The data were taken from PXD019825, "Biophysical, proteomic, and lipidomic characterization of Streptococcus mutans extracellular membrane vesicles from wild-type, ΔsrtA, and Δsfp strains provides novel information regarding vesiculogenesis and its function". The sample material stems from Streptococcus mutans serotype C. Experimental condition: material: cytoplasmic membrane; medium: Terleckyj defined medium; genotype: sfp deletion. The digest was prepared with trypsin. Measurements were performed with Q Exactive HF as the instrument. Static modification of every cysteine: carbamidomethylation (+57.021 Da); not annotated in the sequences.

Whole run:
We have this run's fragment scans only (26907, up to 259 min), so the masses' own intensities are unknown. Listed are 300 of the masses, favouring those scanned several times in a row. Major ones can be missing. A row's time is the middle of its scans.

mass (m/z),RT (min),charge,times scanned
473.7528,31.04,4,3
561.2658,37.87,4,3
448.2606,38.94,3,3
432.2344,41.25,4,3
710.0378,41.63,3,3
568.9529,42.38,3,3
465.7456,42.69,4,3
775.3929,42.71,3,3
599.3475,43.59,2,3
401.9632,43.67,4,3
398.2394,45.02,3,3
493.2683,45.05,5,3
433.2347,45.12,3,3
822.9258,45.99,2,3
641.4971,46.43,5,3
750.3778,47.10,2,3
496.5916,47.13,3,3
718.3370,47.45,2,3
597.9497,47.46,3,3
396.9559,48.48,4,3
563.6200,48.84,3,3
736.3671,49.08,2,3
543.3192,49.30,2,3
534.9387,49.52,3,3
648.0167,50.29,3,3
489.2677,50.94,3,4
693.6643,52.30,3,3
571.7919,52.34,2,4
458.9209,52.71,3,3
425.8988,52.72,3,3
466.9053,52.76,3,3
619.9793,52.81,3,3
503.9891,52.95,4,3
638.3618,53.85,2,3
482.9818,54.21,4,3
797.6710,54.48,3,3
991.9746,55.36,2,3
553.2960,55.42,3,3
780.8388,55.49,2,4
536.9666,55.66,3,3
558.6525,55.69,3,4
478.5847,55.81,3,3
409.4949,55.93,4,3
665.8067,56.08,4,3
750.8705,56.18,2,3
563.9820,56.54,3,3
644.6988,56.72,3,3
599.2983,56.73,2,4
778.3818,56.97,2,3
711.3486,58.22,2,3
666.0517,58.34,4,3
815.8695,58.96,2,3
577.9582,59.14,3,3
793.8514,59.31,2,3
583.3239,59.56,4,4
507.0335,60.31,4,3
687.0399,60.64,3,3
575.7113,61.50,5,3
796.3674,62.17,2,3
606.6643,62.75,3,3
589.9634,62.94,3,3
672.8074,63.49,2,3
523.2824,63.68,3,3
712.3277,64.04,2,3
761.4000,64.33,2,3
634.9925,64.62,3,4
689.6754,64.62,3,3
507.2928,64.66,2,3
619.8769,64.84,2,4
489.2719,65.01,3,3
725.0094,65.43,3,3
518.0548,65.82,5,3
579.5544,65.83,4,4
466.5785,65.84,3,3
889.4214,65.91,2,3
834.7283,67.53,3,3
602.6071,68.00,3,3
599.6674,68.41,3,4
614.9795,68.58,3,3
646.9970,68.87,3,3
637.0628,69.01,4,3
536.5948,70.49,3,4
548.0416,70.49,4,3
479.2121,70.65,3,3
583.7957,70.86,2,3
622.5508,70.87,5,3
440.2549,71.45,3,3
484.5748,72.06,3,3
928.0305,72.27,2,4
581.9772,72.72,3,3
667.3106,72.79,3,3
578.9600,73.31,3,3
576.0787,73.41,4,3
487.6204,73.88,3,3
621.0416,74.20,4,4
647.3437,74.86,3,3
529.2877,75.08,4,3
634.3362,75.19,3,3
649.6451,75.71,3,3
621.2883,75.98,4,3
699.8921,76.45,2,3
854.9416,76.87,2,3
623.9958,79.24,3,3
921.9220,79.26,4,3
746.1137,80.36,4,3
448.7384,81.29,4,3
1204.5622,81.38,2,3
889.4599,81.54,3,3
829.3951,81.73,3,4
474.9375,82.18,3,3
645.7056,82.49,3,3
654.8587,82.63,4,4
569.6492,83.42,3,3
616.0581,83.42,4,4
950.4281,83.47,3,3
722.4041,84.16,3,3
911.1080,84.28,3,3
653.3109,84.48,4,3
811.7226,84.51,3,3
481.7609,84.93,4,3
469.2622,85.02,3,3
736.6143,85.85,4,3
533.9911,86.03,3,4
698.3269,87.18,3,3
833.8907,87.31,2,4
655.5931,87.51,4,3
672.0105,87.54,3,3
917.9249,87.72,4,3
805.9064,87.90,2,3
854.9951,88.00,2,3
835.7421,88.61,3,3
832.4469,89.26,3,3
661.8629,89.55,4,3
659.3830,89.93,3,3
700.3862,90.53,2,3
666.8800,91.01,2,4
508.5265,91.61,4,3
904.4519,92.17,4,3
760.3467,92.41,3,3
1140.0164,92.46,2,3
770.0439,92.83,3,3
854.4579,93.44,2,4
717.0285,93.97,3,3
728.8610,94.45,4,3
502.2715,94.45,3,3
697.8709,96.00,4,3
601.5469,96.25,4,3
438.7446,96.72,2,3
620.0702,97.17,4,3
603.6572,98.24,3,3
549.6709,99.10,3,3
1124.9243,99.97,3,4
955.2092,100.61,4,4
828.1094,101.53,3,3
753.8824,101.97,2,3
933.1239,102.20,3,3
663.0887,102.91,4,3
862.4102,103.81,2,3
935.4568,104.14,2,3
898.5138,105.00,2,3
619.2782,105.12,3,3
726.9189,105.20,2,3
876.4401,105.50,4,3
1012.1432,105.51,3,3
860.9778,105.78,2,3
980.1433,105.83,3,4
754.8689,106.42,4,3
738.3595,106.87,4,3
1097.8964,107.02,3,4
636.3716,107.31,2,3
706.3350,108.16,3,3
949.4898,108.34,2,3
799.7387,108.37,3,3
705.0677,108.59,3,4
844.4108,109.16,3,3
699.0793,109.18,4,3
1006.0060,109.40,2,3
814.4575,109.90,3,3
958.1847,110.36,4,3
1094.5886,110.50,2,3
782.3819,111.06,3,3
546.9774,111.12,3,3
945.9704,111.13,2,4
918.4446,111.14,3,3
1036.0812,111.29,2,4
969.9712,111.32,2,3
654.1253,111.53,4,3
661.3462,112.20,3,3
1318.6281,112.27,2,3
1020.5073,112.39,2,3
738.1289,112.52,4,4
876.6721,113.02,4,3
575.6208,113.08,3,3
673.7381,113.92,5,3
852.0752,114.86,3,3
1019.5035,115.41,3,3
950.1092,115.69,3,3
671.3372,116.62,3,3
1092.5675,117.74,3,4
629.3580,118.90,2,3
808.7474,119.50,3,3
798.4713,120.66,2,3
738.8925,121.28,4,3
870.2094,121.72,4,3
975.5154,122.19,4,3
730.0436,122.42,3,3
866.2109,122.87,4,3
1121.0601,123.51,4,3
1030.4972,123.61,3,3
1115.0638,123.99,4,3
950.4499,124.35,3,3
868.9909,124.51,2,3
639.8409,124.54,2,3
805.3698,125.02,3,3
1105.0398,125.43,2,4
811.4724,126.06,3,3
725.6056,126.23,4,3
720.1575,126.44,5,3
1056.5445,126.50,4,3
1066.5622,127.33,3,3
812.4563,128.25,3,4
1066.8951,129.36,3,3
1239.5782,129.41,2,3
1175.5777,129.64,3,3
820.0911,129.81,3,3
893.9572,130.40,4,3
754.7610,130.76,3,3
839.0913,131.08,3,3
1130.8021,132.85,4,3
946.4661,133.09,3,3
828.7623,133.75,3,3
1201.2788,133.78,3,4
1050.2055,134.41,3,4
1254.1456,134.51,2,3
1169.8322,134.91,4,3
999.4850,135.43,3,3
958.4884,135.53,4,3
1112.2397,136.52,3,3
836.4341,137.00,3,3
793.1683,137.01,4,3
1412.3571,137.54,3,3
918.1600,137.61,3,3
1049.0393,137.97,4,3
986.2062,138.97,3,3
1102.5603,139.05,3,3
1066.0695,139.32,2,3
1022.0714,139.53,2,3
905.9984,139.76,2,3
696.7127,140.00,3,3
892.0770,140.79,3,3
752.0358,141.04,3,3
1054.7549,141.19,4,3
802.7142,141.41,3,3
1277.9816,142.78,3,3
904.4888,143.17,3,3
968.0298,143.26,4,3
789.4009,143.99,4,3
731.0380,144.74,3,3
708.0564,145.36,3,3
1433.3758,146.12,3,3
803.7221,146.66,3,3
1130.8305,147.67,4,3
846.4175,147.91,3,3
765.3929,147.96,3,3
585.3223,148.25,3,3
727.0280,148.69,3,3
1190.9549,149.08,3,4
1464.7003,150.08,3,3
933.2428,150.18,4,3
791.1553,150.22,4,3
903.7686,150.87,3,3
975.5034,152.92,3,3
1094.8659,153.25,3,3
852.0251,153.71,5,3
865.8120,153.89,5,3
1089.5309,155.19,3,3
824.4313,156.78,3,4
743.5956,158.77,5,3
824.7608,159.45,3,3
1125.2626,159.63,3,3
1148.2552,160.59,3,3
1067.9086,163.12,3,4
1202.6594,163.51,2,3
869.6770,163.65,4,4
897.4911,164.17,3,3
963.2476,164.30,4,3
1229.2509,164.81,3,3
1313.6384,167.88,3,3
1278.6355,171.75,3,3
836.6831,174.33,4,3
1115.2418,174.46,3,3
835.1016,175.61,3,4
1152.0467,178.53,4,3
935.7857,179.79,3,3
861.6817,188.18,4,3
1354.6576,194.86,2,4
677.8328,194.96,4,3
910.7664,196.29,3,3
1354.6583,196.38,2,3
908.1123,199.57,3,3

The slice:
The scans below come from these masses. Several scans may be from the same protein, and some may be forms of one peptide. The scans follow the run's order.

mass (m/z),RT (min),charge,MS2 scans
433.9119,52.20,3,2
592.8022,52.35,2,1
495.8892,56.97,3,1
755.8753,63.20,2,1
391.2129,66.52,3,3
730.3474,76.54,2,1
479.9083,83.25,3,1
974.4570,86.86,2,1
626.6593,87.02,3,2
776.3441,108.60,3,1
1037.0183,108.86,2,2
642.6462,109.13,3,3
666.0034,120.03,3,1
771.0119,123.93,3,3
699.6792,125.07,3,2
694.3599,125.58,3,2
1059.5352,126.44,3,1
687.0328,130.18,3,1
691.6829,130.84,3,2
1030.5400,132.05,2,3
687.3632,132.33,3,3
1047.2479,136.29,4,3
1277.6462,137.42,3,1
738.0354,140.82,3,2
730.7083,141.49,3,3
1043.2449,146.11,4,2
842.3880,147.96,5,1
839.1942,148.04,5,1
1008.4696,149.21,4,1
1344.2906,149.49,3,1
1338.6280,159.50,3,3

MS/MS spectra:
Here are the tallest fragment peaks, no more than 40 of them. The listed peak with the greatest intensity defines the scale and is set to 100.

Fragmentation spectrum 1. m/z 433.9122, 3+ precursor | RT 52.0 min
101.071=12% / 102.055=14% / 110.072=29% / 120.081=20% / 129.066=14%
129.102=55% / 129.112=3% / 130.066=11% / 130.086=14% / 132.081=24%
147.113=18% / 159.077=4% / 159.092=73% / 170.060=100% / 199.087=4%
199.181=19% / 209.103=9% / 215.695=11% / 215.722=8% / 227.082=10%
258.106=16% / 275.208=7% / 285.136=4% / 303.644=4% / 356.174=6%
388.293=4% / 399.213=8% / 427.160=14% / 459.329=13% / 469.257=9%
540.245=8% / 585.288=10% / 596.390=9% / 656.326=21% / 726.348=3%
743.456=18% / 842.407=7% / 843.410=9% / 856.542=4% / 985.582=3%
Candidate sequences: {"WGAEIFHALKK": "high"}
Protein: Enolase (eno, Q8DTS9)
Peak labels: 159.092: immonium W; 129.102: y1-H2O; 110.072: immonium H; 120.081: immonium F; 743.456: y6; 147.113: y1; 258.106: int GAE; 130.086: y1-NH3; 102.055: immonium E; 459.329: y4; 596.390: y5; 469.257: int IFHA; 275.208: y2; 356.174: int FHA; 388.293: y3; 856.542: y7; 985.582: y8

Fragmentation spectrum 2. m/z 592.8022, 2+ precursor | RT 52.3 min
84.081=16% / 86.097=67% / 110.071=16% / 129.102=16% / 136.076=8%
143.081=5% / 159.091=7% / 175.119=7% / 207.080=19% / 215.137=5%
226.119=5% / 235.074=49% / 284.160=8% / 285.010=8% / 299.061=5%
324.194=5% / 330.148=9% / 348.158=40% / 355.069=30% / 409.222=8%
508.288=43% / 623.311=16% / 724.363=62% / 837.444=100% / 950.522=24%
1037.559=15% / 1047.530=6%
Candidate sequences: {"M[Oxidation]SIITDVYAR": "high"}
Protein: Enolase (eno, Q8DTS9)
Peak labels: 837.444: y7; 86.097: immonium L/I; 724.363: y6; 235.074: b2; 508.288: y4; 348.158: b3; 950.522: y8; 207.080: a2; 623.311: y5; 1037.559: y9; 330.148: b3-H2O; 136.076: immonium Y; 284.160: b3-CH4SO; 409.222: y3; 175.119: y1; 215.137: int IT

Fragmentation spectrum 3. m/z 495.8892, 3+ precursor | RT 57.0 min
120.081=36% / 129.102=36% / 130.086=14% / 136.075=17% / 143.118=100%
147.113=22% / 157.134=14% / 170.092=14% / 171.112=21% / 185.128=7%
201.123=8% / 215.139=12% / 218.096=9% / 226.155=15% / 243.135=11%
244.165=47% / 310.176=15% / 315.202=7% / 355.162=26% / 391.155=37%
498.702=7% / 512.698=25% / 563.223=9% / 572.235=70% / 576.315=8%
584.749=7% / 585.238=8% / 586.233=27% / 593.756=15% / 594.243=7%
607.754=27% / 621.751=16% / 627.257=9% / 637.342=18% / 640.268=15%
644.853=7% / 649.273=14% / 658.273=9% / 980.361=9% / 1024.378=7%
Candidate sequences: {"GLETAVGDEGGFAPK plus a calcium ion in place of two protons (+37.947 Da), site not determined": "fairly high"}
Protein: Enolase (eno, Q8DTS9)
Peak labels: 143.118: a2; 244.165: y2; 129.102: y1-H2O; 120.081: immonium F; 147.113: y1; 171.112: b2; 226.155: y2-H2O; 593.756: y12 2+; 649.273: y13-H2O 2+; 130.086: y1-NH3; 215.139: int LE-CO; 243.135: int LE; 658.273: y13 2+; 576.315: y6; 585.238: y12-NH3 2+; 1024.378: b11; 315.202: y3; 498.702: y10-H2O 2+; 584.749: y12-H2O 2+

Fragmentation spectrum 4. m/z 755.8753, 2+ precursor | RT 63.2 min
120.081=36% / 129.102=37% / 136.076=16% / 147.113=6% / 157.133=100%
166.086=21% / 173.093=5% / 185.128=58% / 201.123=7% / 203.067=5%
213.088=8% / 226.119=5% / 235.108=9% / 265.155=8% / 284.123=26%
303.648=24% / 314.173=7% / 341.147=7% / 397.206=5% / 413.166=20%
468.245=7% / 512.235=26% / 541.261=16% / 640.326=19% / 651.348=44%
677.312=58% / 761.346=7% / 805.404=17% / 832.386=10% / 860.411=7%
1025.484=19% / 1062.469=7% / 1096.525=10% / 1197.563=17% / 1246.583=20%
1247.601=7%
Candidate sequences: {"AIETAGYKPGEEVF": "high"}
Protein: Enolase (eno, Q8DTS9)
Peak labels: 157.133: a2; 185.128: b2; 677.312: y6; 120.081: immonium F; 512.235: int PGEEV; 284.123: int PGE; 166.086: y1; 413.166: int PGEE; 1246.583: b12; 1025.484: y9; 805.404: y7; 1197.563: y11; 136.076: immonium Y; 1096.525: y10; 265.155: y2; 314.173: b3; 468.245: b5-H2O; 397.206: b4-H2O; 173.093: int TA

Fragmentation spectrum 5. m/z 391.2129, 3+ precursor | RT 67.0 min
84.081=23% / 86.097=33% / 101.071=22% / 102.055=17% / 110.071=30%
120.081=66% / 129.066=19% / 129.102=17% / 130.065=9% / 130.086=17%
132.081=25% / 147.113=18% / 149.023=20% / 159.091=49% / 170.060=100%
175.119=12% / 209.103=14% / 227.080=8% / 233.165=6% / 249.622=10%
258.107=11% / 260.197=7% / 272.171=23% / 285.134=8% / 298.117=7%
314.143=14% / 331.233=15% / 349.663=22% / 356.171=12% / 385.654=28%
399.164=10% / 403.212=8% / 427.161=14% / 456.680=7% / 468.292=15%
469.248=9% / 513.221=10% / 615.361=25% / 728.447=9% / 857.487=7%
Relative to scan 1, this peptide measures about 128.10 Da lighter. The peaks in common include scan 1's y1. Moved by the same mass: scan 1's y3 to 260.197 (y2 here), y4 to 331.233 (y3 here), y5 to 468.292 (y4 here), y6 to 615.361 (y5 here), y7 to 728.447 (y6 here).
Candidate sequences: {"WGAEIFHALK": "high"}
Protein: Enolase (eno, Q8DTS9)
Peak labels: 120.081: immonium F; 159.091: immonium W; 86.097: immonium L/I; 110.071: immonium H; 615.361: y5; 84.081: immonium K-NH3; 147.113: y1; 102.055: immonium E; 130.086: y1-NH3; 129.102: y1-H2O; 468.292: y4; 331.233: y3; 356.171: int FHA; 258.107: int GAE; 728.447: y6; 260.197: y2; 857.487: y7

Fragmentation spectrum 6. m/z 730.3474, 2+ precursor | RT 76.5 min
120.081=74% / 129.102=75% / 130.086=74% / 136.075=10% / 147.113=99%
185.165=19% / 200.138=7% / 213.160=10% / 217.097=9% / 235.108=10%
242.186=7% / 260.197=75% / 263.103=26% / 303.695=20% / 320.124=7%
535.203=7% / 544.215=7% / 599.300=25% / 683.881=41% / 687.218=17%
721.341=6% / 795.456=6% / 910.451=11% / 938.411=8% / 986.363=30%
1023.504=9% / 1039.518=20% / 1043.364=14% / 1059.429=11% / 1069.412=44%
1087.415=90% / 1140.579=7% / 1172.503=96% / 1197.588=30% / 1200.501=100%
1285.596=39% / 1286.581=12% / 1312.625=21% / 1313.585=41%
Candidate sequences: {"FDGTEDAVETIIK, carrying a sodium ion in place of a proton (+21.982 Da) at an undetermined site": "fairly high"}
Protein: Enolase (eno, Q8DTS9)
Peak labels: 1200.501: b11; 147.113: y1; 1172.503: a11; 1087.415: b10; 260.197: y2; 129.102: y1-H2O; 120.081: immonium F; 130.086: y1-NH3; 1069.412: b10-H2O; 1313.585: b12; 1285.596: a12; 1197.588: y11; 986.363: b9; 263.103: b2; 599.300: y11 2+; 1312.625: y12; 1039.518: y9; 687.218: b6; 1059.429: a10; 235.108: a2; 242.186: y2-H2O; 320.124: b3; 1140.579: y10; 721.341: p-H2O 2+

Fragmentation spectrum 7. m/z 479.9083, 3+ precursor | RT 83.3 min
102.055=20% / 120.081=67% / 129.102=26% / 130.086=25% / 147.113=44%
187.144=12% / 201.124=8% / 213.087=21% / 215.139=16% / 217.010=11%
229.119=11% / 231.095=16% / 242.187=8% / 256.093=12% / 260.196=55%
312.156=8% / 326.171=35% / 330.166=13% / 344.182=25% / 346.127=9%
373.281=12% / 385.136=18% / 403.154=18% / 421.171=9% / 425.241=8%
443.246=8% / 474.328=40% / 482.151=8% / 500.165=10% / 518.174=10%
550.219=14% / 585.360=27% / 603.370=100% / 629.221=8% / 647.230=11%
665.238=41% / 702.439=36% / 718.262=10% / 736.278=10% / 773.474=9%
Compared with scan 6, this peptide measures about 21.98 Da lighter. Shared peaks include scan 6's y1 and y2. Shifted by that mass: scan 6's b6 to 665.238.
Candidate sequences: {"FDGTEDAVETIIK": "high"}
Protein: Enolase (eno, Q8DTS9)
Peak labels: 603.370: y5; 120.081: immonium F; 260.196: y2; 147.113: y1; 665.238: b6; 474.328: y4; 702.439: y6; 326.171: int ETI-H2O; 585.360: y5-H2O; 129.102: y1-H2O; 344.182: int ETI; 130.086: y1-NH3; 213.087: int TE-H2O; 102.055: immonium E; 231.095: int TE; 215.139: int TI; 550.219: b5; 330.166: int VET; 373.281: y3; 187.144: y3 2+; 647.230: b6-H2O; 229.119: int VE; 736.278: b7; 718.262: b7-H2O; 346.127: int TED; 421.171: b4; 773.474: y7; 312.156: int VET-H2O; 201.124: int VE-CO; 242.187: y2-H2O; 443.246: int VETI

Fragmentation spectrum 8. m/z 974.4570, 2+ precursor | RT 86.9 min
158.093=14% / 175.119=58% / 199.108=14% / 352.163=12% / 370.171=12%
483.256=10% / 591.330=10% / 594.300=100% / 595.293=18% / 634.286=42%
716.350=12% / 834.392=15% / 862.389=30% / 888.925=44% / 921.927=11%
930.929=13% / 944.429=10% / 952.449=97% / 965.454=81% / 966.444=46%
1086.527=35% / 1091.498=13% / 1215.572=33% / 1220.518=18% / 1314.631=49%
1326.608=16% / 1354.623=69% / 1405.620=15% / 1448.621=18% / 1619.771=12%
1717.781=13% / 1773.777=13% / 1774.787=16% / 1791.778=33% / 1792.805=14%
Candidate sequences: {"GNPTLEVEVYTESGAFGR + a sodium ion in place of a proton (+21.982 Da) (site open)": "low"}
Protein: Enolase (eno, Q8DTS9), if the peptide is right
Peak labels: 594.300: y6; 965.454: p-H2O 2+; 1354.623: b12; 175.119: y1; 1314.631: y12; 888.925: y16 2+; 634.286: b6; 1086.527: y10; 1215.572: y11; 862.389: b8; 1448.621: y13-NH3; 1774.787: b17 isotope; 834.392: a8; 158.093: y1-NH3; 199.108: int PT; 1773.777: b17; 370.171: b4; 352.163: b4-H2O; 483.256: b5; 944.429: b9-NH3

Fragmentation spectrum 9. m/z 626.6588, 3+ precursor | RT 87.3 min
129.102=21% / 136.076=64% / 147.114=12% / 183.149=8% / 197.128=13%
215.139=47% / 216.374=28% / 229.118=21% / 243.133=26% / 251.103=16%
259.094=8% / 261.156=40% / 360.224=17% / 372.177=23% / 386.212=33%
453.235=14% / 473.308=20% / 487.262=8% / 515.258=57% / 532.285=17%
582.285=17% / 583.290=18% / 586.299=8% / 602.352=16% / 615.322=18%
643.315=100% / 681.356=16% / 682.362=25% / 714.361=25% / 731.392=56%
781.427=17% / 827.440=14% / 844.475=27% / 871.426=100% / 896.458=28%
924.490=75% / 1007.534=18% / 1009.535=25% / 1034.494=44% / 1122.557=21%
Candidate sequences: {"RSAAEQIDYIEELVNK": "high"}
Protein: Enolase (eno, Q8DTS9)
Peak labels: 643.315: b6; 871.426: b8; 136.076: immonium Y; 515.258: b5; 731.392: y6; 215.139: int IE-CO; 1034.494: b9; 261.156: y2; 386.212: b4; 844.475: y7; 243.133: int IE; 682.362: y11 2+; 714.361: y6-NH3; 372.177: int IEE; 229.118: int ID; 1122.557: y9; 129.102: y1-H2O; 473.308: y4; 615.322: a6; 1007.534: y8; 360.224: y3; 602.352: y5; 827.440: y7-NH3; 147.114: y1; 487.262: a5; 259.094: int EE

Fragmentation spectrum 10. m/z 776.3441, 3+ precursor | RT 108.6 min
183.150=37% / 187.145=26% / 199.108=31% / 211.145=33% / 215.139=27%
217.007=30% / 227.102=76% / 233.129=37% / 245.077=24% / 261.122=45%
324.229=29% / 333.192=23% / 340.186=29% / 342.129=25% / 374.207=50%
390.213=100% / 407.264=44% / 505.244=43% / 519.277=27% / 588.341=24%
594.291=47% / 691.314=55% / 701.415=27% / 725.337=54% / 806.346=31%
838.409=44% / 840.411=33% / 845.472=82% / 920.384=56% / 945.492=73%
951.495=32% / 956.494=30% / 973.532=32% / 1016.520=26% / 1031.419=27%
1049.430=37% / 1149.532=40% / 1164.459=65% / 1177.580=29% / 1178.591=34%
Candidate sequences: {"YPIITIEDAM[Oxidation]DENDWDGWK": "high"}
Protein: Enolase (eno, Q8DTS9)
Peak labels: 390.213: y3; 945.492: b8; 1164.459: y9; 920.384: y7; 691.314: y5; 374.207: b3; 261.122: b2; 505.244: y4; 233.129: a2; 183.150: int PI-CO; 1049.430: y8; 211.145: int PI; 806.346: y6; 324.229: int PII; 701.415: b6; 1031.419: y8-H2O; 215.139: int IT; 187.145: int IT-CO; 1016.520: b9; 245.077: int ED; 588.341: b5; 333.192: y2

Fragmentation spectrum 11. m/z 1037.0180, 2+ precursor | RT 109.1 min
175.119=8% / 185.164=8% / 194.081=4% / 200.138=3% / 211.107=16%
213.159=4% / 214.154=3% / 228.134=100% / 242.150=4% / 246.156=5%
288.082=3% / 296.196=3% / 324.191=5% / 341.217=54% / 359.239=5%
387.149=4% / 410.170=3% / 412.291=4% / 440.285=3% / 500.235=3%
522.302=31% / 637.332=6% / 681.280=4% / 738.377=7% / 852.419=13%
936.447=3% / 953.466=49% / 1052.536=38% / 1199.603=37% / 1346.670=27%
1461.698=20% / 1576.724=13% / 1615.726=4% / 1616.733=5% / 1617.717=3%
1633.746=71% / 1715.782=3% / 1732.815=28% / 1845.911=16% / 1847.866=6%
Candidate sequences: {"VQLVGDDFFVTNTDYLAR": "high"}
Protein: Enolase (eno, Q8DTS9)
Peak labels: 228.134: b2; 1633.746: y14; 341.217: b3; 953.466: y8; 1052.536: y9; 1199.603: y10; 522.302: y4; 1732.815: y15; 1346.670: y11; 1461.698: y12; 1845.911: y16; 211.107: b2-NH3; 852.419: y7; 1576.724: y13; 175.119: y1; 185.164: int LV-CO; 738.377: y6; 637.332: y5; 324.191: b3-NH3; 1616.733: y14-NH3; 246.156: y2; 359.239: y3; 387.149: int VGDD; 242.150: int QL; 213.159: int LV; 1615.726: y14-H2O; 412.291: a4; 214.154: int QL-CO; 936.447: y8-NH3; 440.285: b4; 200.138: a2; 1715.782: y15-NH3; 288.082: int GDD; 410.170: int DFF

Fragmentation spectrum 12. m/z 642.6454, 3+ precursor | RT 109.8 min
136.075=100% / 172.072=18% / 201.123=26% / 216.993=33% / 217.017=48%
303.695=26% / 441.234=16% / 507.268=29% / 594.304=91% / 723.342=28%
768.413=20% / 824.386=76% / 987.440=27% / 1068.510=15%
Candidate sequences: {"GNPTLEVEVYTESGAFGR": "fairly high"}
Protein: Enolase (eno, Q8DTS9)
Peak labels: 136.075: immonium Y; 594.304: y6; 824.386: y8; 507.268: y5; 723.342: y7; 987.440: y9; 172.072: b2; 441.234: int PTLE; 1068.510: y10-H2O

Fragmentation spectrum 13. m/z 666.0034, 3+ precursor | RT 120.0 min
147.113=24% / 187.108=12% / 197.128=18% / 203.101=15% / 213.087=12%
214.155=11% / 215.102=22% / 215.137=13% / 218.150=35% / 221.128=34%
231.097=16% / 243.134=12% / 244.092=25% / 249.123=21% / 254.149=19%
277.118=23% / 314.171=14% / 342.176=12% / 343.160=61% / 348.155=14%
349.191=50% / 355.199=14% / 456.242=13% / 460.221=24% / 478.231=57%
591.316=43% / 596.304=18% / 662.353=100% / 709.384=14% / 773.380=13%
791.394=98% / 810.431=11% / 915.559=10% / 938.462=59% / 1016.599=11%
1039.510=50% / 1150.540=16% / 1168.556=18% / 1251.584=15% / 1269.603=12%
Candidate sequences: {"VN[Deamidated]QIGTLTETFEAIEMAK": "fairly high"}
Protein: Enolase (eno, Q8DTS9)
Peak labels: 662.353: y6; 791.394: y7; 343.160: b3; 938.462: y8; 478.231: y4; 349.191: y3; 1039.510: y9; 591.316: y5; 218.150: y2; 221.128: int TF-CO; 244.092: int N[Deamidated]Q; 460.221: y4-H2O; 147.113: y1; 277.118: int FE; 215.102: b2; 249.123: int TF; 1168.556: y10; 596.304: b6-H2O; 197.128: int TL-H2O; 231.097: int TE; 1150.540: y10-H2O; 203.101: int TE-CO; 1251.584: y11-H2O; 348.155: int FEA; 709.384: b7-H2O; 314.171: int EAI; 456.242: b4; 215.137: int TL; 773.380: y7-H2O; 213.087: int TE-H2O; 243.134: int IE; 187.108: a2; 1269.603: y11; 810.431: b8-H2O

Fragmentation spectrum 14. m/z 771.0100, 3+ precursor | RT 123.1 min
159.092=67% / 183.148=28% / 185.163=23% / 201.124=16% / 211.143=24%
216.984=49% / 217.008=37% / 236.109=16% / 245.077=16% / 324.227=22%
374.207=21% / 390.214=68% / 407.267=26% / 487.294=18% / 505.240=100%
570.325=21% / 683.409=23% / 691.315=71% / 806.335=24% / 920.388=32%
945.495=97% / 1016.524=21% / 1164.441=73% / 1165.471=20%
Compared with scan 10, this peptide measures about 16.00 Da lighter. Recurring here: that scan's b8, b9, y3, y4, y5, y6, y7 and y9.
Candidate sequences: {"YPIITIEDAMDENDWDGWK": "high"}
Protein: Enolase (eno, Q8DTS9)
Peak labels: 505.240: y4; 945.495: b8; 1164.441: y9; 691.315: y5; 390.214: y3; 159.092: immonium W; 920.388: y7; 183.148: int PI-CO; 211.143: int PI; 806.335: y6; 683.409: b6-H2O; 324.227: int PII; 1016.524: b9; 570.325: b5-H2O; 374.207: b3; 487.294: b4; 245.077: int ED

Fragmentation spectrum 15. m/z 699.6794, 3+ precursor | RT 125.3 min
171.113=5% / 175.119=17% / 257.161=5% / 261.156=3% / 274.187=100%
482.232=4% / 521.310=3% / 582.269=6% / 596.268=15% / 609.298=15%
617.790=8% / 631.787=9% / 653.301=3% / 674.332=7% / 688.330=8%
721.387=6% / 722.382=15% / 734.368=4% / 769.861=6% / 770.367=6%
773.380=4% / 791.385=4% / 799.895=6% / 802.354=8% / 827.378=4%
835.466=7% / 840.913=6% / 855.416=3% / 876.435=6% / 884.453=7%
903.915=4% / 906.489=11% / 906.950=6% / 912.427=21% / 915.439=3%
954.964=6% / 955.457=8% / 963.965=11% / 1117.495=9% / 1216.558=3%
Candidate sequences: {"AVDNVNNIIAEALIGYDVR with a calcium ion in place of two protons (+37.947 Da) (unlocalised)": "low"}
Protein: Enolase (eno, Q8DTS9), if the peptide is right
Peak labels: 274.187: y2; 175.119: y1; 609.298: y5; 722.382: y6; 963.965: y17 2+; 955.457: y17-NH3 2+; 835.466: y7; 954.964: y17-H2O 2+; 257.161: y2-NH3; 171.113: b2

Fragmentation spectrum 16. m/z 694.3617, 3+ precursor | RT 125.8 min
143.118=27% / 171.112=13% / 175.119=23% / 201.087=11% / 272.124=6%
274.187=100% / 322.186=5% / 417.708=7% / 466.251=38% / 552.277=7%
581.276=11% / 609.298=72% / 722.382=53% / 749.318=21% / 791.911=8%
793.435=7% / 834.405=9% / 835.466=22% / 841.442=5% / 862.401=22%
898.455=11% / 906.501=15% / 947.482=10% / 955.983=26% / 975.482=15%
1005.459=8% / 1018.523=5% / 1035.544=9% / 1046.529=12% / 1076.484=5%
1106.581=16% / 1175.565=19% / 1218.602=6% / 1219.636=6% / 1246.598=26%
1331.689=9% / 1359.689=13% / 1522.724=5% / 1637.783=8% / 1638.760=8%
Candidate sequences: unknown

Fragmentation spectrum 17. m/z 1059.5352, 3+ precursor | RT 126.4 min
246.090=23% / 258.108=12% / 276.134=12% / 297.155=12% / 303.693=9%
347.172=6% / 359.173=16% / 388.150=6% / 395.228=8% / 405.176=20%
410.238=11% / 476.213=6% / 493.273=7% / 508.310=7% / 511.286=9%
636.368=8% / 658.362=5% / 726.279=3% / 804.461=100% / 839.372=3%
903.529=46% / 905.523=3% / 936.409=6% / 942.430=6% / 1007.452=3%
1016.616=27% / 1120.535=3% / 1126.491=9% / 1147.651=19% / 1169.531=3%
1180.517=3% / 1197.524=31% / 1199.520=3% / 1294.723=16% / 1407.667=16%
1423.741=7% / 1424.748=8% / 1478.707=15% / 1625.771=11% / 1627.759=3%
Candidate sequences: {"MNIINGGSHSDAPIAFQEFM[Oxidation]IVPAGAPTFK": "fairly high"}
Protein: Enolase (eno, Q8DTS9)
Peak labels: 1197.524: b12; 246.090: b2; 405.176: int FQE; 359.173: b3; 1407.667: b14; 1478.707: b15; 297.155: int PAGA; 1625.771: b16; 1126.491: b11; 395.228: y3; 347.172: int AFQ; 476.213: int AFQE; 1169.531: a12

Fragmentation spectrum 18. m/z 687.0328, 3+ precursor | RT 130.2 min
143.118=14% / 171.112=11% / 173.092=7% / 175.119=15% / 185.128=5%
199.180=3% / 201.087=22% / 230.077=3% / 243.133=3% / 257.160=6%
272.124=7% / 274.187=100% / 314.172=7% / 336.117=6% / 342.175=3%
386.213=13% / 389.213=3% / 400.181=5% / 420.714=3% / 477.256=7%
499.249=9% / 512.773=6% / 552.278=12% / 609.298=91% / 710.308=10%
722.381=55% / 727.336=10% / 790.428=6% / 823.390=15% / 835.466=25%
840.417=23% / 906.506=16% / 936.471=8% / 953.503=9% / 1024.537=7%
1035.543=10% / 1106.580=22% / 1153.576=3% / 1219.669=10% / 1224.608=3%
Candidate sequences: {"AVDNVNNIIAEALIGYDVR": "high"}
Protein: Enolase (eno, Q8DTS9)
Peak labels: 274.187: y2; 609.298: y5; 722.381: y6; 835.466: y7; 840.417: b8; 201.087: int AE; 1106.580: y10; 906.506: y8; 823.390: b8-NH3; 175.119: y1; 143.118: a2; 552.278: y4; 171.112: b2; 727.336: b7; 710.308: b7-NH3; 1035.543: y9; 1219.669: y11; 499.249: b5; 953.503: b9; 936.471: b9-NH3; 1024.537: b10; 314.172: int IAE; 173.092: int AE-CO; 272.124: int AEA; 336.117: int GYD; 257.160: y2-NH3; 400.181: b4; 185.128: int IA; 1224.608: b12; 342.175: int NNI; 1153.576: b11; 389.213: y3; 230.077: int DN

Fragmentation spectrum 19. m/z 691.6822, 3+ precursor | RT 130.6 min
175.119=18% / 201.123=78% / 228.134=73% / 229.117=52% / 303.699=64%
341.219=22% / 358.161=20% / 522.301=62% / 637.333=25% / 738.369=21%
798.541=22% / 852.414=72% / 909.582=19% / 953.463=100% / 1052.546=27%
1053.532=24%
Same neutral mass as scan 11, at another charge, but 21 min later. Shared peaks include scan 11's b3, y1, y4, y5, y6, y7, y8 and y9.
Candidate sequences: {"VQLVGDDFFVTNTDYLAR": "high"}
Protein: Enolase (eno, Q8DTS9)
Peak labels: 953.463: y8; 201.123: int VT; 228.134: b2; 852.414: y7; 522.301: y4; 1052.546: y9; 637.333: y5; 341.219: b3; 738.369: y6; 175.119: y1

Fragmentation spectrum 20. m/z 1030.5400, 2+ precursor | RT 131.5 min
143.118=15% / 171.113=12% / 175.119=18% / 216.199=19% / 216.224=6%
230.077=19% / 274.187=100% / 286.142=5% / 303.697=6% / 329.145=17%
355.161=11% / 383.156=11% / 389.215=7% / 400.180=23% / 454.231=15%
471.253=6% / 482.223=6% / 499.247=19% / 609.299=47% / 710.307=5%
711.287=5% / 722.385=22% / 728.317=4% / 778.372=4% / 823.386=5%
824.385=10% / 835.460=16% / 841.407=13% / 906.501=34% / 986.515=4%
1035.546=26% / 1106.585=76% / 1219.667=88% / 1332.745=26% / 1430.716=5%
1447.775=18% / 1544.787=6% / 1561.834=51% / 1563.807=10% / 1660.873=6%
Relative to scan 18, the neutral mass is about 0.99 Da heavier. The peaks in common include that scan's y3, y5, y6, y7, y8, y9, y10 and y11. Moved by the same mass: scan 18's b7 to 728.317, b8 to 841.407.
Candidate sequences: {"AVDNVNN[Deamidated]IIAEALIGYDVR": "fairly high"}
Protein: Enolase (eno, Q8DTS9)
Peak labels: 274.187: y2; 1219.667: y11; 1106.585: y10; 1561.834: y14; 609.299: y5; 906.501: y8; 1332.745: y12; 1035.546: y9; 400.180: b4; 722.385: y6; 230.077: int DN; 499.247: b5; 175.119: y1; 1447.775: y13; 329.145: int VDN; 835.460: y7; 143.118: a2; 841.407: b8; 171.113: b2; 383.156: b4-NH3; 824.385: b8-NH3; 389.215: y3; 471.253: a5; 1544.787: y14-NH3; 482.223: b5-NH3; 1660.873: y15; 823.386: b8-H2O; 710.307: b7-H2O; 286.142: b3; 711.287: b7-NH3; 986.515: y18-NH3 2+; 728.317: b7

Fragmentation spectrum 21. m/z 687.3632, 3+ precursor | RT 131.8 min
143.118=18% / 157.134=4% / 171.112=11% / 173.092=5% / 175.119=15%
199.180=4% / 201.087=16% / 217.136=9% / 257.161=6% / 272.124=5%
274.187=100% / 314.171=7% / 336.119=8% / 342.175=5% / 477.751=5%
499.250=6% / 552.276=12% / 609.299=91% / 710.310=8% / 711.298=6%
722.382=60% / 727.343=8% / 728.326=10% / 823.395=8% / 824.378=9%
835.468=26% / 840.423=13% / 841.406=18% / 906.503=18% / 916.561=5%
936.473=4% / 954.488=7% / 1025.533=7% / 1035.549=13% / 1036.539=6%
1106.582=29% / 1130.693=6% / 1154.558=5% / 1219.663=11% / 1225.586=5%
The same neutral mass as scan 20, in a different charge state and at about the same time. A modification may sit on another residue here, which would move the fragments between the two sites. The peaks in common include scan 20's y2, y5, y6, y7, y8, y9, y10 and y11.
Candidate sequences: {"AVDNVN[Deamidated]NIIAEALIGYDVR": "low", "AVDNVNN[Deamidated]IIAEALIGYDVR": "very low", "AVDN[Deamidated]VNNIIAEALIGYDVR": "very low"}
Protein: Enolase (eno, Q8DTS9)
Peak labels under the best match: 274.187: y2; 609.299: y5; 722.382: y6; 1106.582: y10; 835.468: y7; 841.406: b8; 143.118: a2; 906.503: y8; 201.087: int AE; 175.119: y1; 1035.549: y9; 552.276: y4; 171.112: b2; 1219.663: y11; 728.326: b7; 824.378: b8-NH3; 710.310: b7-H2O; 823.395: b8-H2O; 336.119: int GYD; 954.488: b9; 1025.533: b10; 314.171: int IAE; 711.298: b7-NH3; 499.250: b5; 257.161: y2-NH3; 272.124: int AEA; 1154.558: b11; 173.092: int AE-CO; 936.473: b9-H2O

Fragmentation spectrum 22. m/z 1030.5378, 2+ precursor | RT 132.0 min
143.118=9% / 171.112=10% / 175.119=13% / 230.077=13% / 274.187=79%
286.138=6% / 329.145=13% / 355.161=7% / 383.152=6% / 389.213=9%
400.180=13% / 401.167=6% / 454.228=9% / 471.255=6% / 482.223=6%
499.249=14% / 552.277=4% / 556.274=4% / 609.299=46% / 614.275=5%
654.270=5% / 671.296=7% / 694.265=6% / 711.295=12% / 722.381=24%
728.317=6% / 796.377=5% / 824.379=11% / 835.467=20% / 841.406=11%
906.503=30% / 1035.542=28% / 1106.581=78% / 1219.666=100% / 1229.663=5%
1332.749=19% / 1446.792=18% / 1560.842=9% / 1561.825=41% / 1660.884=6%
Same precursor as scan 20. A modification may sit on another residue here, which would move the fragments between the two sites. Recurring here: scan 20's y7, y8, y9, y10, y11, y12, y14 and y15.
Candidate sequences: {"AVDNVN[Deamidated]NIIAEALIGYDVR": "high"}
Protein: Enolase (eno, Q8DTS9)
Peak labels: 1219.666: y11; 274.187: y2; 1106.581: y10; 609.299: y5; 1561.825: y14; 906.503: y8; 1035.542: y9; 722.381: y6; 835.467: y7; 1332.749: y12; 1446.792: y13; 499.249: b5; 230.077: int DN; 329.145: int VDN; 400.180: b4; 175.119: y1; 711.295: b7-NH3; 824.379: b8-NH3; 841.406: b8; 171.112: b2; 143.118: a2; 389.213: y3; 482.223: b5-NH3; 383.152: b4-NH3; 1660.884: y15; 286.138: b3; 728.317: b7; 471.255: a5; 614.275: b6; 552.277: y4

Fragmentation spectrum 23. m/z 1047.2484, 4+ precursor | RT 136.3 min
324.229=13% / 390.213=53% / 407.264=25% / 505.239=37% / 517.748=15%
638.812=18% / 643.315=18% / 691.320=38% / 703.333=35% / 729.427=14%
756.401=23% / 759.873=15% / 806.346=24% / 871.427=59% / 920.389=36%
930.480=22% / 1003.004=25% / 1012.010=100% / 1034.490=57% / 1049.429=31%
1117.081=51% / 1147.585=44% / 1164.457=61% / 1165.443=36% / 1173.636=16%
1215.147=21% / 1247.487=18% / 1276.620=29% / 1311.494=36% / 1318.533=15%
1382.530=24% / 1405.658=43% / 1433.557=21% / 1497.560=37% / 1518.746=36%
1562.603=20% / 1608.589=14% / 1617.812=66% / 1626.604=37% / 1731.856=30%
Compared with scan 10, the neutral mass is about 1858.95 Da heavier. Recurring here: scan 10's y3, y4, y5, y6, y7, y8 and y9.
Candidate sequences: {"RSAAEQIDYIEELVNKYPIITIEDAM[Oxidation]DENDWDGWK": "high"}
Protein: Enolase (eno, Q8DTS9)
Peak labels: 1012.010: b17 2+; 1617.812: b14; 1164.457: y9; 871.427: b8; 1034.490: b9; 390.213: y3; 1117.081: b19 2+; 1405.658: b12; 691.320: y5; 505.239: y4; 1497.560: y12; 1626.604: y13; 1311.494: y10; 920.389: y7; 1518.746: b13; 703.333: b12 2+; 1049.429: y8; 1731.856: b15; 1276.620: b11; 1003.004: b17-H2O 2+; 1382.530: y11; 806.346: y6; 756.401: b7; 930.480: b16 2+; 1433.557: y12-CH4SO; 1215.147: b21-H2O 2+; 1562.603: y13-CH4SO; 638.812: b11 2+; 643.315: b6; 759.873: b13 2+; 1318.533: y11-CH4SO; 517.748: b9 2+; 1608.589: y13-H2O; 324.229: int PII

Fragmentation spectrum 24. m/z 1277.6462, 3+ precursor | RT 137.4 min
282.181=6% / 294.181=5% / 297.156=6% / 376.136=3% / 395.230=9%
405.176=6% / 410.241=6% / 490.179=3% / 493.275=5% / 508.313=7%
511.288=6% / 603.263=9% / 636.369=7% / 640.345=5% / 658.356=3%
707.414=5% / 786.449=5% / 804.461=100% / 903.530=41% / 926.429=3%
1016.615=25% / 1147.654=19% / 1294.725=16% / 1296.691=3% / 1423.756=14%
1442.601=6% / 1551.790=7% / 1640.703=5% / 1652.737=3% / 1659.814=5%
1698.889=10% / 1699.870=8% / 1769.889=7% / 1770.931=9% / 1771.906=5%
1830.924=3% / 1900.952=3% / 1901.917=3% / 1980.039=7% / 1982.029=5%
Candidate sequences: {"VLPTPMM[Oxidation]NIINGGSHSDAPIAFQEFM[Oxidation]IVPAGAPTFK": "very low", "VLPTPM[Oxidation]MNIINGGSHSDAPIAFQEFM[Oxidation]IVPAGAPTFK": "very low"}
Protein: Enolase (eno, Q8DTS9), if the peptide is right
Peak labels under the best match: 1423.756: y13; 1698.889: y15; 395.230: y3; 1980.039: y18; 1551.790: y14; 508.313: b5; 1769.889: y16; 294.181: y2; 926.429: b18 2+

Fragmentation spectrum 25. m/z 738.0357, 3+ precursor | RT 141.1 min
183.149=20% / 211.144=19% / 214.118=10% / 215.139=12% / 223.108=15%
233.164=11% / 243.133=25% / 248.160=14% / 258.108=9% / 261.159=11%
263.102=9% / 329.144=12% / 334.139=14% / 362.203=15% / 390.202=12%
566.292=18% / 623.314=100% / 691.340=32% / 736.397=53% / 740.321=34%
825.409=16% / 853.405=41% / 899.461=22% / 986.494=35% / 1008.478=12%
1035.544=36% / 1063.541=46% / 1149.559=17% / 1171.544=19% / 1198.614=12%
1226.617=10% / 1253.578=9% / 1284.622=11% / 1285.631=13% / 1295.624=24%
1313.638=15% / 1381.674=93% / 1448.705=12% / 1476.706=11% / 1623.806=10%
Candidate sequences: {"AAADFLEIPLYSYLGGFNTK with a sodium ion in place of a proton (+21.982 Da) (unlocalised)": "fairly high"}
Protein: Enolase (eno, Q8DTS9)
Peak labels: 623.314: y6; 736.397: y7; 1063.541: b10; 853.405: b8; 1035.544: a10; 986.494: y9; 740.321: b7; 1295.624: b12-H2O; 899.461: y8; 183.149: int IP-CO; 211.144: int IP; 566.292: y5; 1149.559: y10; 825.409: a8; 362.203: y3; 1313.638: b12; 248.160: y2; 334.139: int ADF; 1448.705: a13; 329.144: b4; 233.164: int FL-CO; 1476.706: b13; 261.159: int FL; 214.118: b3; 1623.806: y14; 258.108: int AAD; 263.102: int DF

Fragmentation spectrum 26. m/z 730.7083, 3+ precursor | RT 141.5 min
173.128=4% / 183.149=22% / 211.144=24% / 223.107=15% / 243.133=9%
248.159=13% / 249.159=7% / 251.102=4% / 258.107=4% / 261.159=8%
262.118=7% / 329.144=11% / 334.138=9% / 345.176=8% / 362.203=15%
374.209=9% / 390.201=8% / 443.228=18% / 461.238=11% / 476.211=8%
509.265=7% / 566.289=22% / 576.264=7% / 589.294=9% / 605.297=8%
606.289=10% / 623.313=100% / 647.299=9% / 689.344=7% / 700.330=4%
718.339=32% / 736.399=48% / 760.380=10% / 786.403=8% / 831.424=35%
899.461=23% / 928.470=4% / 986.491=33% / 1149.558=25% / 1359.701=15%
Against scan 25, the neutral mass is about 21.98 Da lighter. Shared peaks include that scan's y2, y3, y5, y6, y7, y8, y9 and y10. Shifted by that mass: that scan's b7 to 718.339, b8 to 831.424.
Candidate sequences: {"AAADFLEIPLYSYLGGFNTK": "high"}
Protein: Enolase (eno, Q8DTS9)
Peak labels: 623.313: y6; 736.399: y7; 831.424: b8; 986.491: y9; 718.339: b7; 1149.558: y10; 211.144: int IP; 899.461: y8; 183.149: int IP-CO; 566.289: y5; 223.107: int YS-CO; 362.203: y3; 1359.701: y12; 248.159: y2; 329.144: b4; 461.238: int PLYS; 606.289: y6-NH3; 334.138: int ADF; 374.209: int PLY; 243.133: int LE; 589.294: b6; 390.201: int FLE; 261.159: int FL; 476.211: b5; 345.176: y3-NH3; 605.297: y6-H2O; 262.118: int FN; 509.265: y4; 700.330: b7-H2O; 928.470: b9; 251.102: int YS; 258.107: int AAD

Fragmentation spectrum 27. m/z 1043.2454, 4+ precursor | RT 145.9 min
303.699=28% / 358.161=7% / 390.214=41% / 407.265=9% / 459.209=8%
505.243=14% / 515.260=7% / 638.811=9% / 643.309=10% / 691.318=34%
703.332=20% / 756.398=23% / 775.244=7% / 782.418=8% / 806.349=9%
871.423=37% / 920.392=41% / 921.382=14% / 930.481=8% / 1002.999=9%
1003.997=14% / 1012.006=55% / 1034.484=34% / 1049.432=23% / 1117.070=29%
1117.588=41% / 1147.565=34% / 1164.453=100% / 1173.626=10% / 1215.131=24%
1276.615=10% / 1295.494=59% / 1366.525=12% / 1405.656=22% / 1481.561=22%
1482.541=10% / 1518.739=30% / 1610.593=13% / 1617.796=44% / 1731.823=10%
Compared with scan 23, the neutral mass is about 16.01 Da lighter. Recurring here: scan 23's b19 2+, y3, y4, y5, y6, y7, y8 and y9. Moved by the same mass: scan 23's y10 to 1295.494, y11 to 1366.525, y12 to 1481.561, y13 to 1610.593.
Candidate sequences: {"RSAAEQIDYIEELVNKYPIITIEDAMDENDWDGWK": "high"}
Protein: Enolase (eno, Q8DTS9)
Peak labels: 1164.453: y9; 1295.494: y10; 1012.006: b17 2+; 1617.796: b14; 390.214: y3; 920.392: y7; 871.423: b8; 1147.565: b10; 691.318: y5; 1034.484: b9; 1518.739: b13; 1117.070: b19 2+; 1215.131: b21-H2O 2+; 1049.432: y8; 756.398: b7; 1405.656: b12; 1481.561: y12; 703.332: b12 2+; 505.243: y4; 1610.593: y13; 1366.525: y11; 1173.626: b20 2+; 643.309: b6; 1731.823: b15; 1276.615: b11; 806.349: y6; 638.811: b11 2+; 1002.999: b17-H2O 2+; 930.481: b16 2+; 459.209: int TIED; 358.161: int IED; 515.260: b5

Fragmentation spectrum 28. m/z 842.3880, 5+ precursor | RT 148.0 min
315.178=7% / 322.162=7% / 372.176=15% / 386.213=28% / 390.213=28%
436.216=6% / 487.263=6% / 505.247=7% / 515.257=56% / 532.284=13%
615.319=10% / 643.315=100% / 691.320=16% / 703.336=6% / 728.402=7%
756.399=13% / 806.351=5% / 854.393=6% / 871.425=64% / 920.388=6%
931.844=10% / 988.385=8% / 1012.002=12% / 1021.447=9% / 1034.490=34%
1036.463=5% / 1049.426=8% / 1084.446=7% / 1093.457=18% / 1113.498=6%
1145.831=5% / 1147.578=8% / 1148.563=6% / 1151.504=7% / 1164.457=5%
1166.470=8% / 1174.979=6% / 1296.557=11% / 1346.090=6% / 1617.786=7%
Relative to scan 27, this peptide measures about 37.95 Da heavier. Recurring here: that scan's b12 2+, b17 2+, y3, y5, y6, y7, y8 and y9.
Candidate sequences: {"RSAAEQIDYIEELVNKYPIITIEDAMDENDWDGWK, carrying a calcium ion in place of two protons (+37.947 Da) at an undetermined site": "fairly high"}
Protein: Enolase (eno, Q8DTS9)
Peak labels: 643.315: b6; 871.425: b8; 515.257: b5; 1034.490: b9; 386.213: b4; 390.213: y3; 1093.457: y18 2+; 691.320: y5; 372.176: int IEE; 756.399: b7; 1012.002: b17 2+; 615.319: a6; 931.844: y15 2+; 1049.426: y8; 988.385: y16 2+; 1147.578: b10; 1166.470: y19-NH3 2+; 1151.504: y28 3+; 322.162: b6 2+; 728.402: a7; 1084.446: y18-H2O 2+; 315.178: b3; 1174.979: y19 2+; 920.388: y7; 436.216: b8 2+; 854.393: b8-NH3; 703.336: b12 2+; 487.263: a5; 806.351: y6; 1164.457: y9

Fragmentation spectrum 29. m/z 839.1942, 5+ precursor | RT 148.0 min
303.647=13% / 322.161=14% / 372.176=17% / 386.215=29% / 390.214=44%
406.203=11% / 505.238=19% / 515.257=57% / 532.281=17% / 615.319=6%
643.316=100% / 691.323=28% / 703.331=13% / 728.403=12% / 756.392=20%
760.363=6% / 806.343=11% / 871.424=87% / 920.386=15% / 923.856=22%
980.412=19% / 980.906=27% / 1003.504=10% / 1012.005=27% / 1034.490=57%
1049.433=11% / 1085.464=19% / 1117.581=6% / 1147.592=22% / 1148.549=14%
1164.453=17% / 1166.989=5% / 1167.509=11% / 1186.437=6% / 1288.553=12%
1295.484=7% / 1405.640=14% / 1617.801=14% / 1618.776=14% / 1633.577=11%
Compared with scan 27, the neutral mass is about 21.98 Da heavier. Shared peaks include scan 27's y3, y4, y5, y6, y7, y8, y9 and y10.
Candidate sequences: {"RSAAEQIDYIEELVNKYPIITIEDAMDENDWDGWK and a sodium ion in place of a proton (+21.982 Da), position not fixed by the fragments": "fairly high"}
Protein: Enolase (eno, Q8DTS9)
Peak labels: 643.316: b6; 871.424: b8; 1034.490: b9; 515.257: b5; 390.214: y3; 386.215: b4; 691.323: y5; 1012.005: b17 2+; 980.906: y16 2+ isotope; 1147.592: b10; 923.856: y15 2+; 756.392: b7; 980.412: y16 2+; 505.238: y4; 1085.464: y18 2+; 372.176: int IEE; 1164.453: y9; 920.386: y7; 1405.640: b12; 1617.801: b14; 322.161: b6 2+; 703.331: b12 2+; 728.403: a7; 806.343: y6; 1049.433: y8; 1003.504: b17-NH3 2+; 1295.484: y10; 615.319: a6; 1166.989: y19 2+

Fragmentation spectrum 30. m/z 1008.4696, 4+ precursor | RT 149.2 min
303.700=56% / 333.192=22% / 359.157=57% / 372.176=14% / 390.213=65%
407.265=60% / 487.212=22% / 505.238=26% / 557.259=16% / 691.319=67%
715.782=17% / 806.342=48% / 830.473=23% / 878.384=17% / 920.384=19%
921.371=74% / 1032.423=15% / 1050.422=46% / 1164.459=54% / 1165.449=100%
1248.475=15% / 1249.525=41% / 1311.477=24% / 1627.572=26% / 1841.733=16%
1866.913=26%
Relative to scan 23, this peptide measures about 155.12 Da lighter. Recurring here: scan 23's y3, y4, y5 and y6.
Candidate sequences: {"SAAEQIDYIEELVNKYPIITIEDAM[Oxidation]DEN[Deamidated]DWDGWK": "medium", "SAAEQIDYIEELVNKYPIITIEDAM[Oxidation]DENDWDGWK isolated at M+1": "very low"}
Protein: Enolase (eno, Q8DTS9)
Peak labels under the best match: 1165.449: y9; 921.371: y7; 691.319: y5; 390.213: y3; 359.157: b4; 806.342: y6; 1050.422: y8; 1627.572: y13; 1866.913: b16; 505.238: y4; 333.192: y2; 487.212: b5; 878.384: b8; 1841.733: y15; 1032.423: y8-H2O; 1248.475: y10-CH4SO; 372.176: int IEE

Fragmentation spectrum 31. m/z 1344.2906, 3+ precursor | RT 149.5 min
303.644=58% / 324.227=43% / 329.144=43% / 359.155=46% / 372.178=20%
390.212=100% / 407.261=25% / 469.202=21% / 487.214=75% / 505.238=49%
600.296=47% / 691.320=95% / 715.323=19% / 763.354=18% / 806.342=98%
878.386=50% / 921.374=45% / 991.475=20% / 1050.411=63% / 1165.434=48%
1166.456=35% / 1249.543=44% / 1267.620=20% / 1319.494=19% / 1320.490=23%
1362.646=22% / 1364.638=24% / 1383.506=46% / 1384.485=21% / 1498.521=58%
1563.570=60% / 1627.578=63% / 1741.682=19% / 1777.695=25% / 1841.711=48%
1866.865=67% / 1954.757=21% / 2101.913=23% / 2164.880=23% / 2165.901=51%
Against scan 23, this peptide measures about 155.11 Da lighter. The peaks in common include scan 23's y3, y4, y5 and y6.
Candidate sequences: {"SAAEQIDYIEELVNKYPIITIEDAM[Oxidation]DEN[Deamidated]DWDGWK": "high"}
Protein: Enolase (eno, Q8DTS9)
Peak labels: 390.212: y3; 806.342: y6; 691.320: y5; 487.214: b5; 1050.411: y8; 1627.578: y13; 1563.570: y13-CH4SO; 1498.521: y12; 878.386: b8; 505.238: y4; 1165.434: y9; 1841.711: y15; 600.296: b6; 359.155: b4; 1383.506: y11; 921.374: y7; 1249.543: b11; 329.144: int AEQ; 324.227: int PII; 1362.646: b12; 469.202: b5-H2O; 991.475: b9; 715.323: b7

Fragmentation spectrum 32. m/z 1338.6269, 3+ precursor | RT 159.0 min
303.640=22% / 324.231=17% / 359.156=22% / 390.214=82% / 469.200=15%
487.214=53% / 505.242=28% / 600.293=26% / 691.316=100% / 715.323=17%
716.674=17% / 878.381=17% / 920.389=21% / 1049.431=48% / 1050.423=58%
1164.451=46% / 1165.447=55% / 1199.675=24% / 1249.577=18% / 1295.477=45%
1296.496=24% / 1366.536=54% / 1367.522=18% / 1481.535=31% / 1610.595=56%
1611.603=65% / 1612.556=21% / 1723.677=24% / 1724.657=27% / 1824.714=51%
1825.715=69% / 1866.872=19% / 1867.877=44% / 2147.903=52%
Relative to scan 27, the neutral mass is about 156.09 Da lighter. Recurring here: scan 27's y5, y7, y8, y9, y10, y11, y12 and y13. Moved by the same mass: scan 27's b5 to 359.156 (b4 here), b6 to 487.214 (b5 here), b7 to 600.293 (b6 here), b8 to 715.323 (b7 here), b9 to 878.381 (b8 here).
Candidate sequences: {"SAAEQIDYIEELVNKYPIITIEDAMDENDWDGWK": "high"}
Protein: Enolase (eno, Q8DTS9)
Peak labels: 691.316: y5; 390.214: y3; 1825.715: y15 isotope; 1611.603: y13 isotope; 1610.595: y13; 1165.447: y9 isotope; 1366.536: y11; 487.214: b5; 1824.714: y15; 1049.431: y8; 1164.451: y9; 1295.477: y10; 1481.535: y12; 505.242: y4; 600.293: b6; 1723.677: y14; 359.156: b4; 920.389: y7; 1249.577: b11; 878.381: b8; 715.323: b7; 469.200: b5-H2O

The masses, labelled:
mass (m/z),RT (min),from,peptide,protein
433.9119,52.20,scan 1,WGAEIFHALKK,eno
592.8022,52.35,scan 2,M[Oxidation]SIITDVYAR,eno
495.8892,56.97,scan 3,"GLETAVGDEGGFAPK, carrying a calcium ion in place of two protons (+37.947 Da) at an undetermined site",eno
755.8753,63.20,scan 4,AIETAGYKPGEEVF,eno
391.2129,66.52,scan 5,WGAEIFHALK,eno
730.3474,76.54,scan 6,FDGTEDAVETIIK with a sodium ion in place of a proton (+21.982 Da); the site is not settled,eno
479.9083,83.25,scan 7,FDGTEDAVETIIK,eno
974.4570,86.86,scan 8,GNPTLEVEVYTESGAFGR with a sodium ion in place of a proton (+21.982 Da); the site is not settled (only a guess),"eno, if the peptide is right"
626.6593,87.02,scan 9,RSAAEQIDYIEELVNK,eno
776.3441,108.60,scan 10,YPIITIEDAM[Oxidation]DENDWDGWK,eno
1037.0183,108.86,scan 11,VQLVGDDFFVTNTDYLAR,eno
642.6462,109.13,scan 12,GNPTLEVEVYTESGAFGR,eno
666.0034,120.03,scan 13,VN[Deamidated]QIGTLTETFEAIEMAK,eno
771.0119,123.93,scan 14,YPIITIEDAMDENDWDGWK,eno
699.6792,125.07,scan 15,"AVDNVNNIIAEALIGYDVR plus a calcium ion in place of two protons (+37.947 Da), site not determined (only a guess)","eno, if the peptide is right"
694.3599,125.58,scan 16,not assigned,-
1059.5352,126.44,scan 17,MNIINGGSHSDAPIAFQEFM[Oxidation]IVPAGAPTFK,eno
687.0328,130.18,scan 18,AVDNVNNIIAEALIGYDVR,eno
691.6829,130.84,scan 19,VQLVGDDFFVTNTDYLAR,eno
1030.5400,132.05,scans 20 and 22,AVDNVN[Deamidated]NIIAEALIGYDVR,eno
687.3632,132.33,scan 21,AVDNVN[Deamidated]NIIAEALIGYDVR (site uncertain),eno
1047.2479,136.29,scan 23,RSAAEQIDYIEELVNKYPIITIEDAM[Oxidation]DENDWDGWK,eno
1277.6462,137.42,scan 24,VLPTPMM[Oxidation]NIINGGSHSDAPIAFQEFM[Oxidation]IVPAGAPTFK (only a guess),"eno, if the peptide is right"
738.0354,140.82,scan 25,AAADFLEIPLYSYLGGFNTK with a sodium ion in place of a proton (+21.982 Da) (unlocalised),eno
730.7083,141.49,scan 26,AAADFLEIPLYSYLGGFNTK,eno
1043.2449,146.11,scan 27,RSAAEQIDYIEELVNKYPIITIEDAMDENDWDGWK,eno
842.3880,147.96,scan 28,RSAAEQIDYIEELVNKYPIITIEDAMDENDWDGWK with a calcium ion in place of two protons (+37.947 Da) (unlocalised),eno
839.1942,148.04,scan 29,RSAAEQIDYIEELVNKYPIITIEDAMDENDWDGWK + a sodium ion in place of a proton (+21.982 Da) (site open),eno
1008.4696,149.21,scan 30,SAAEQIDYIEELVNKYPIITIEDAM[Oxidation]DEN[Deamidated]DWDGWK (uncertain),eno
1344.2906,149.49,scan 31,SAAEQIDYIEELVNKYPIITIEDAM[Oxidation]DEN[Deamidated]DWDGWK,eno
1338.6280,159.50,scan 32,SAAEQIDYIEELVNKYPIITIEDAMDENDWDGWK,eno

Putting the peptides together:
- Scans 1, 2, 3, 4, 5, 6, 7, 9, 10, 11, 12, 13, 14, 17, 18, 19, 20, 21, 22, 23, 25, 26, 27, 28, 29, 30, 31 and 32: 16 peptides of Enolase (eno, Q8DTS9). These scans cover residues 1-10, 17-34, 67-85, 121-140, 147-176, 181-191, 197-238, 267-301, 311-328 and 342-359 of its 432 residues. Scans 8, 15 and 24 may belong here too.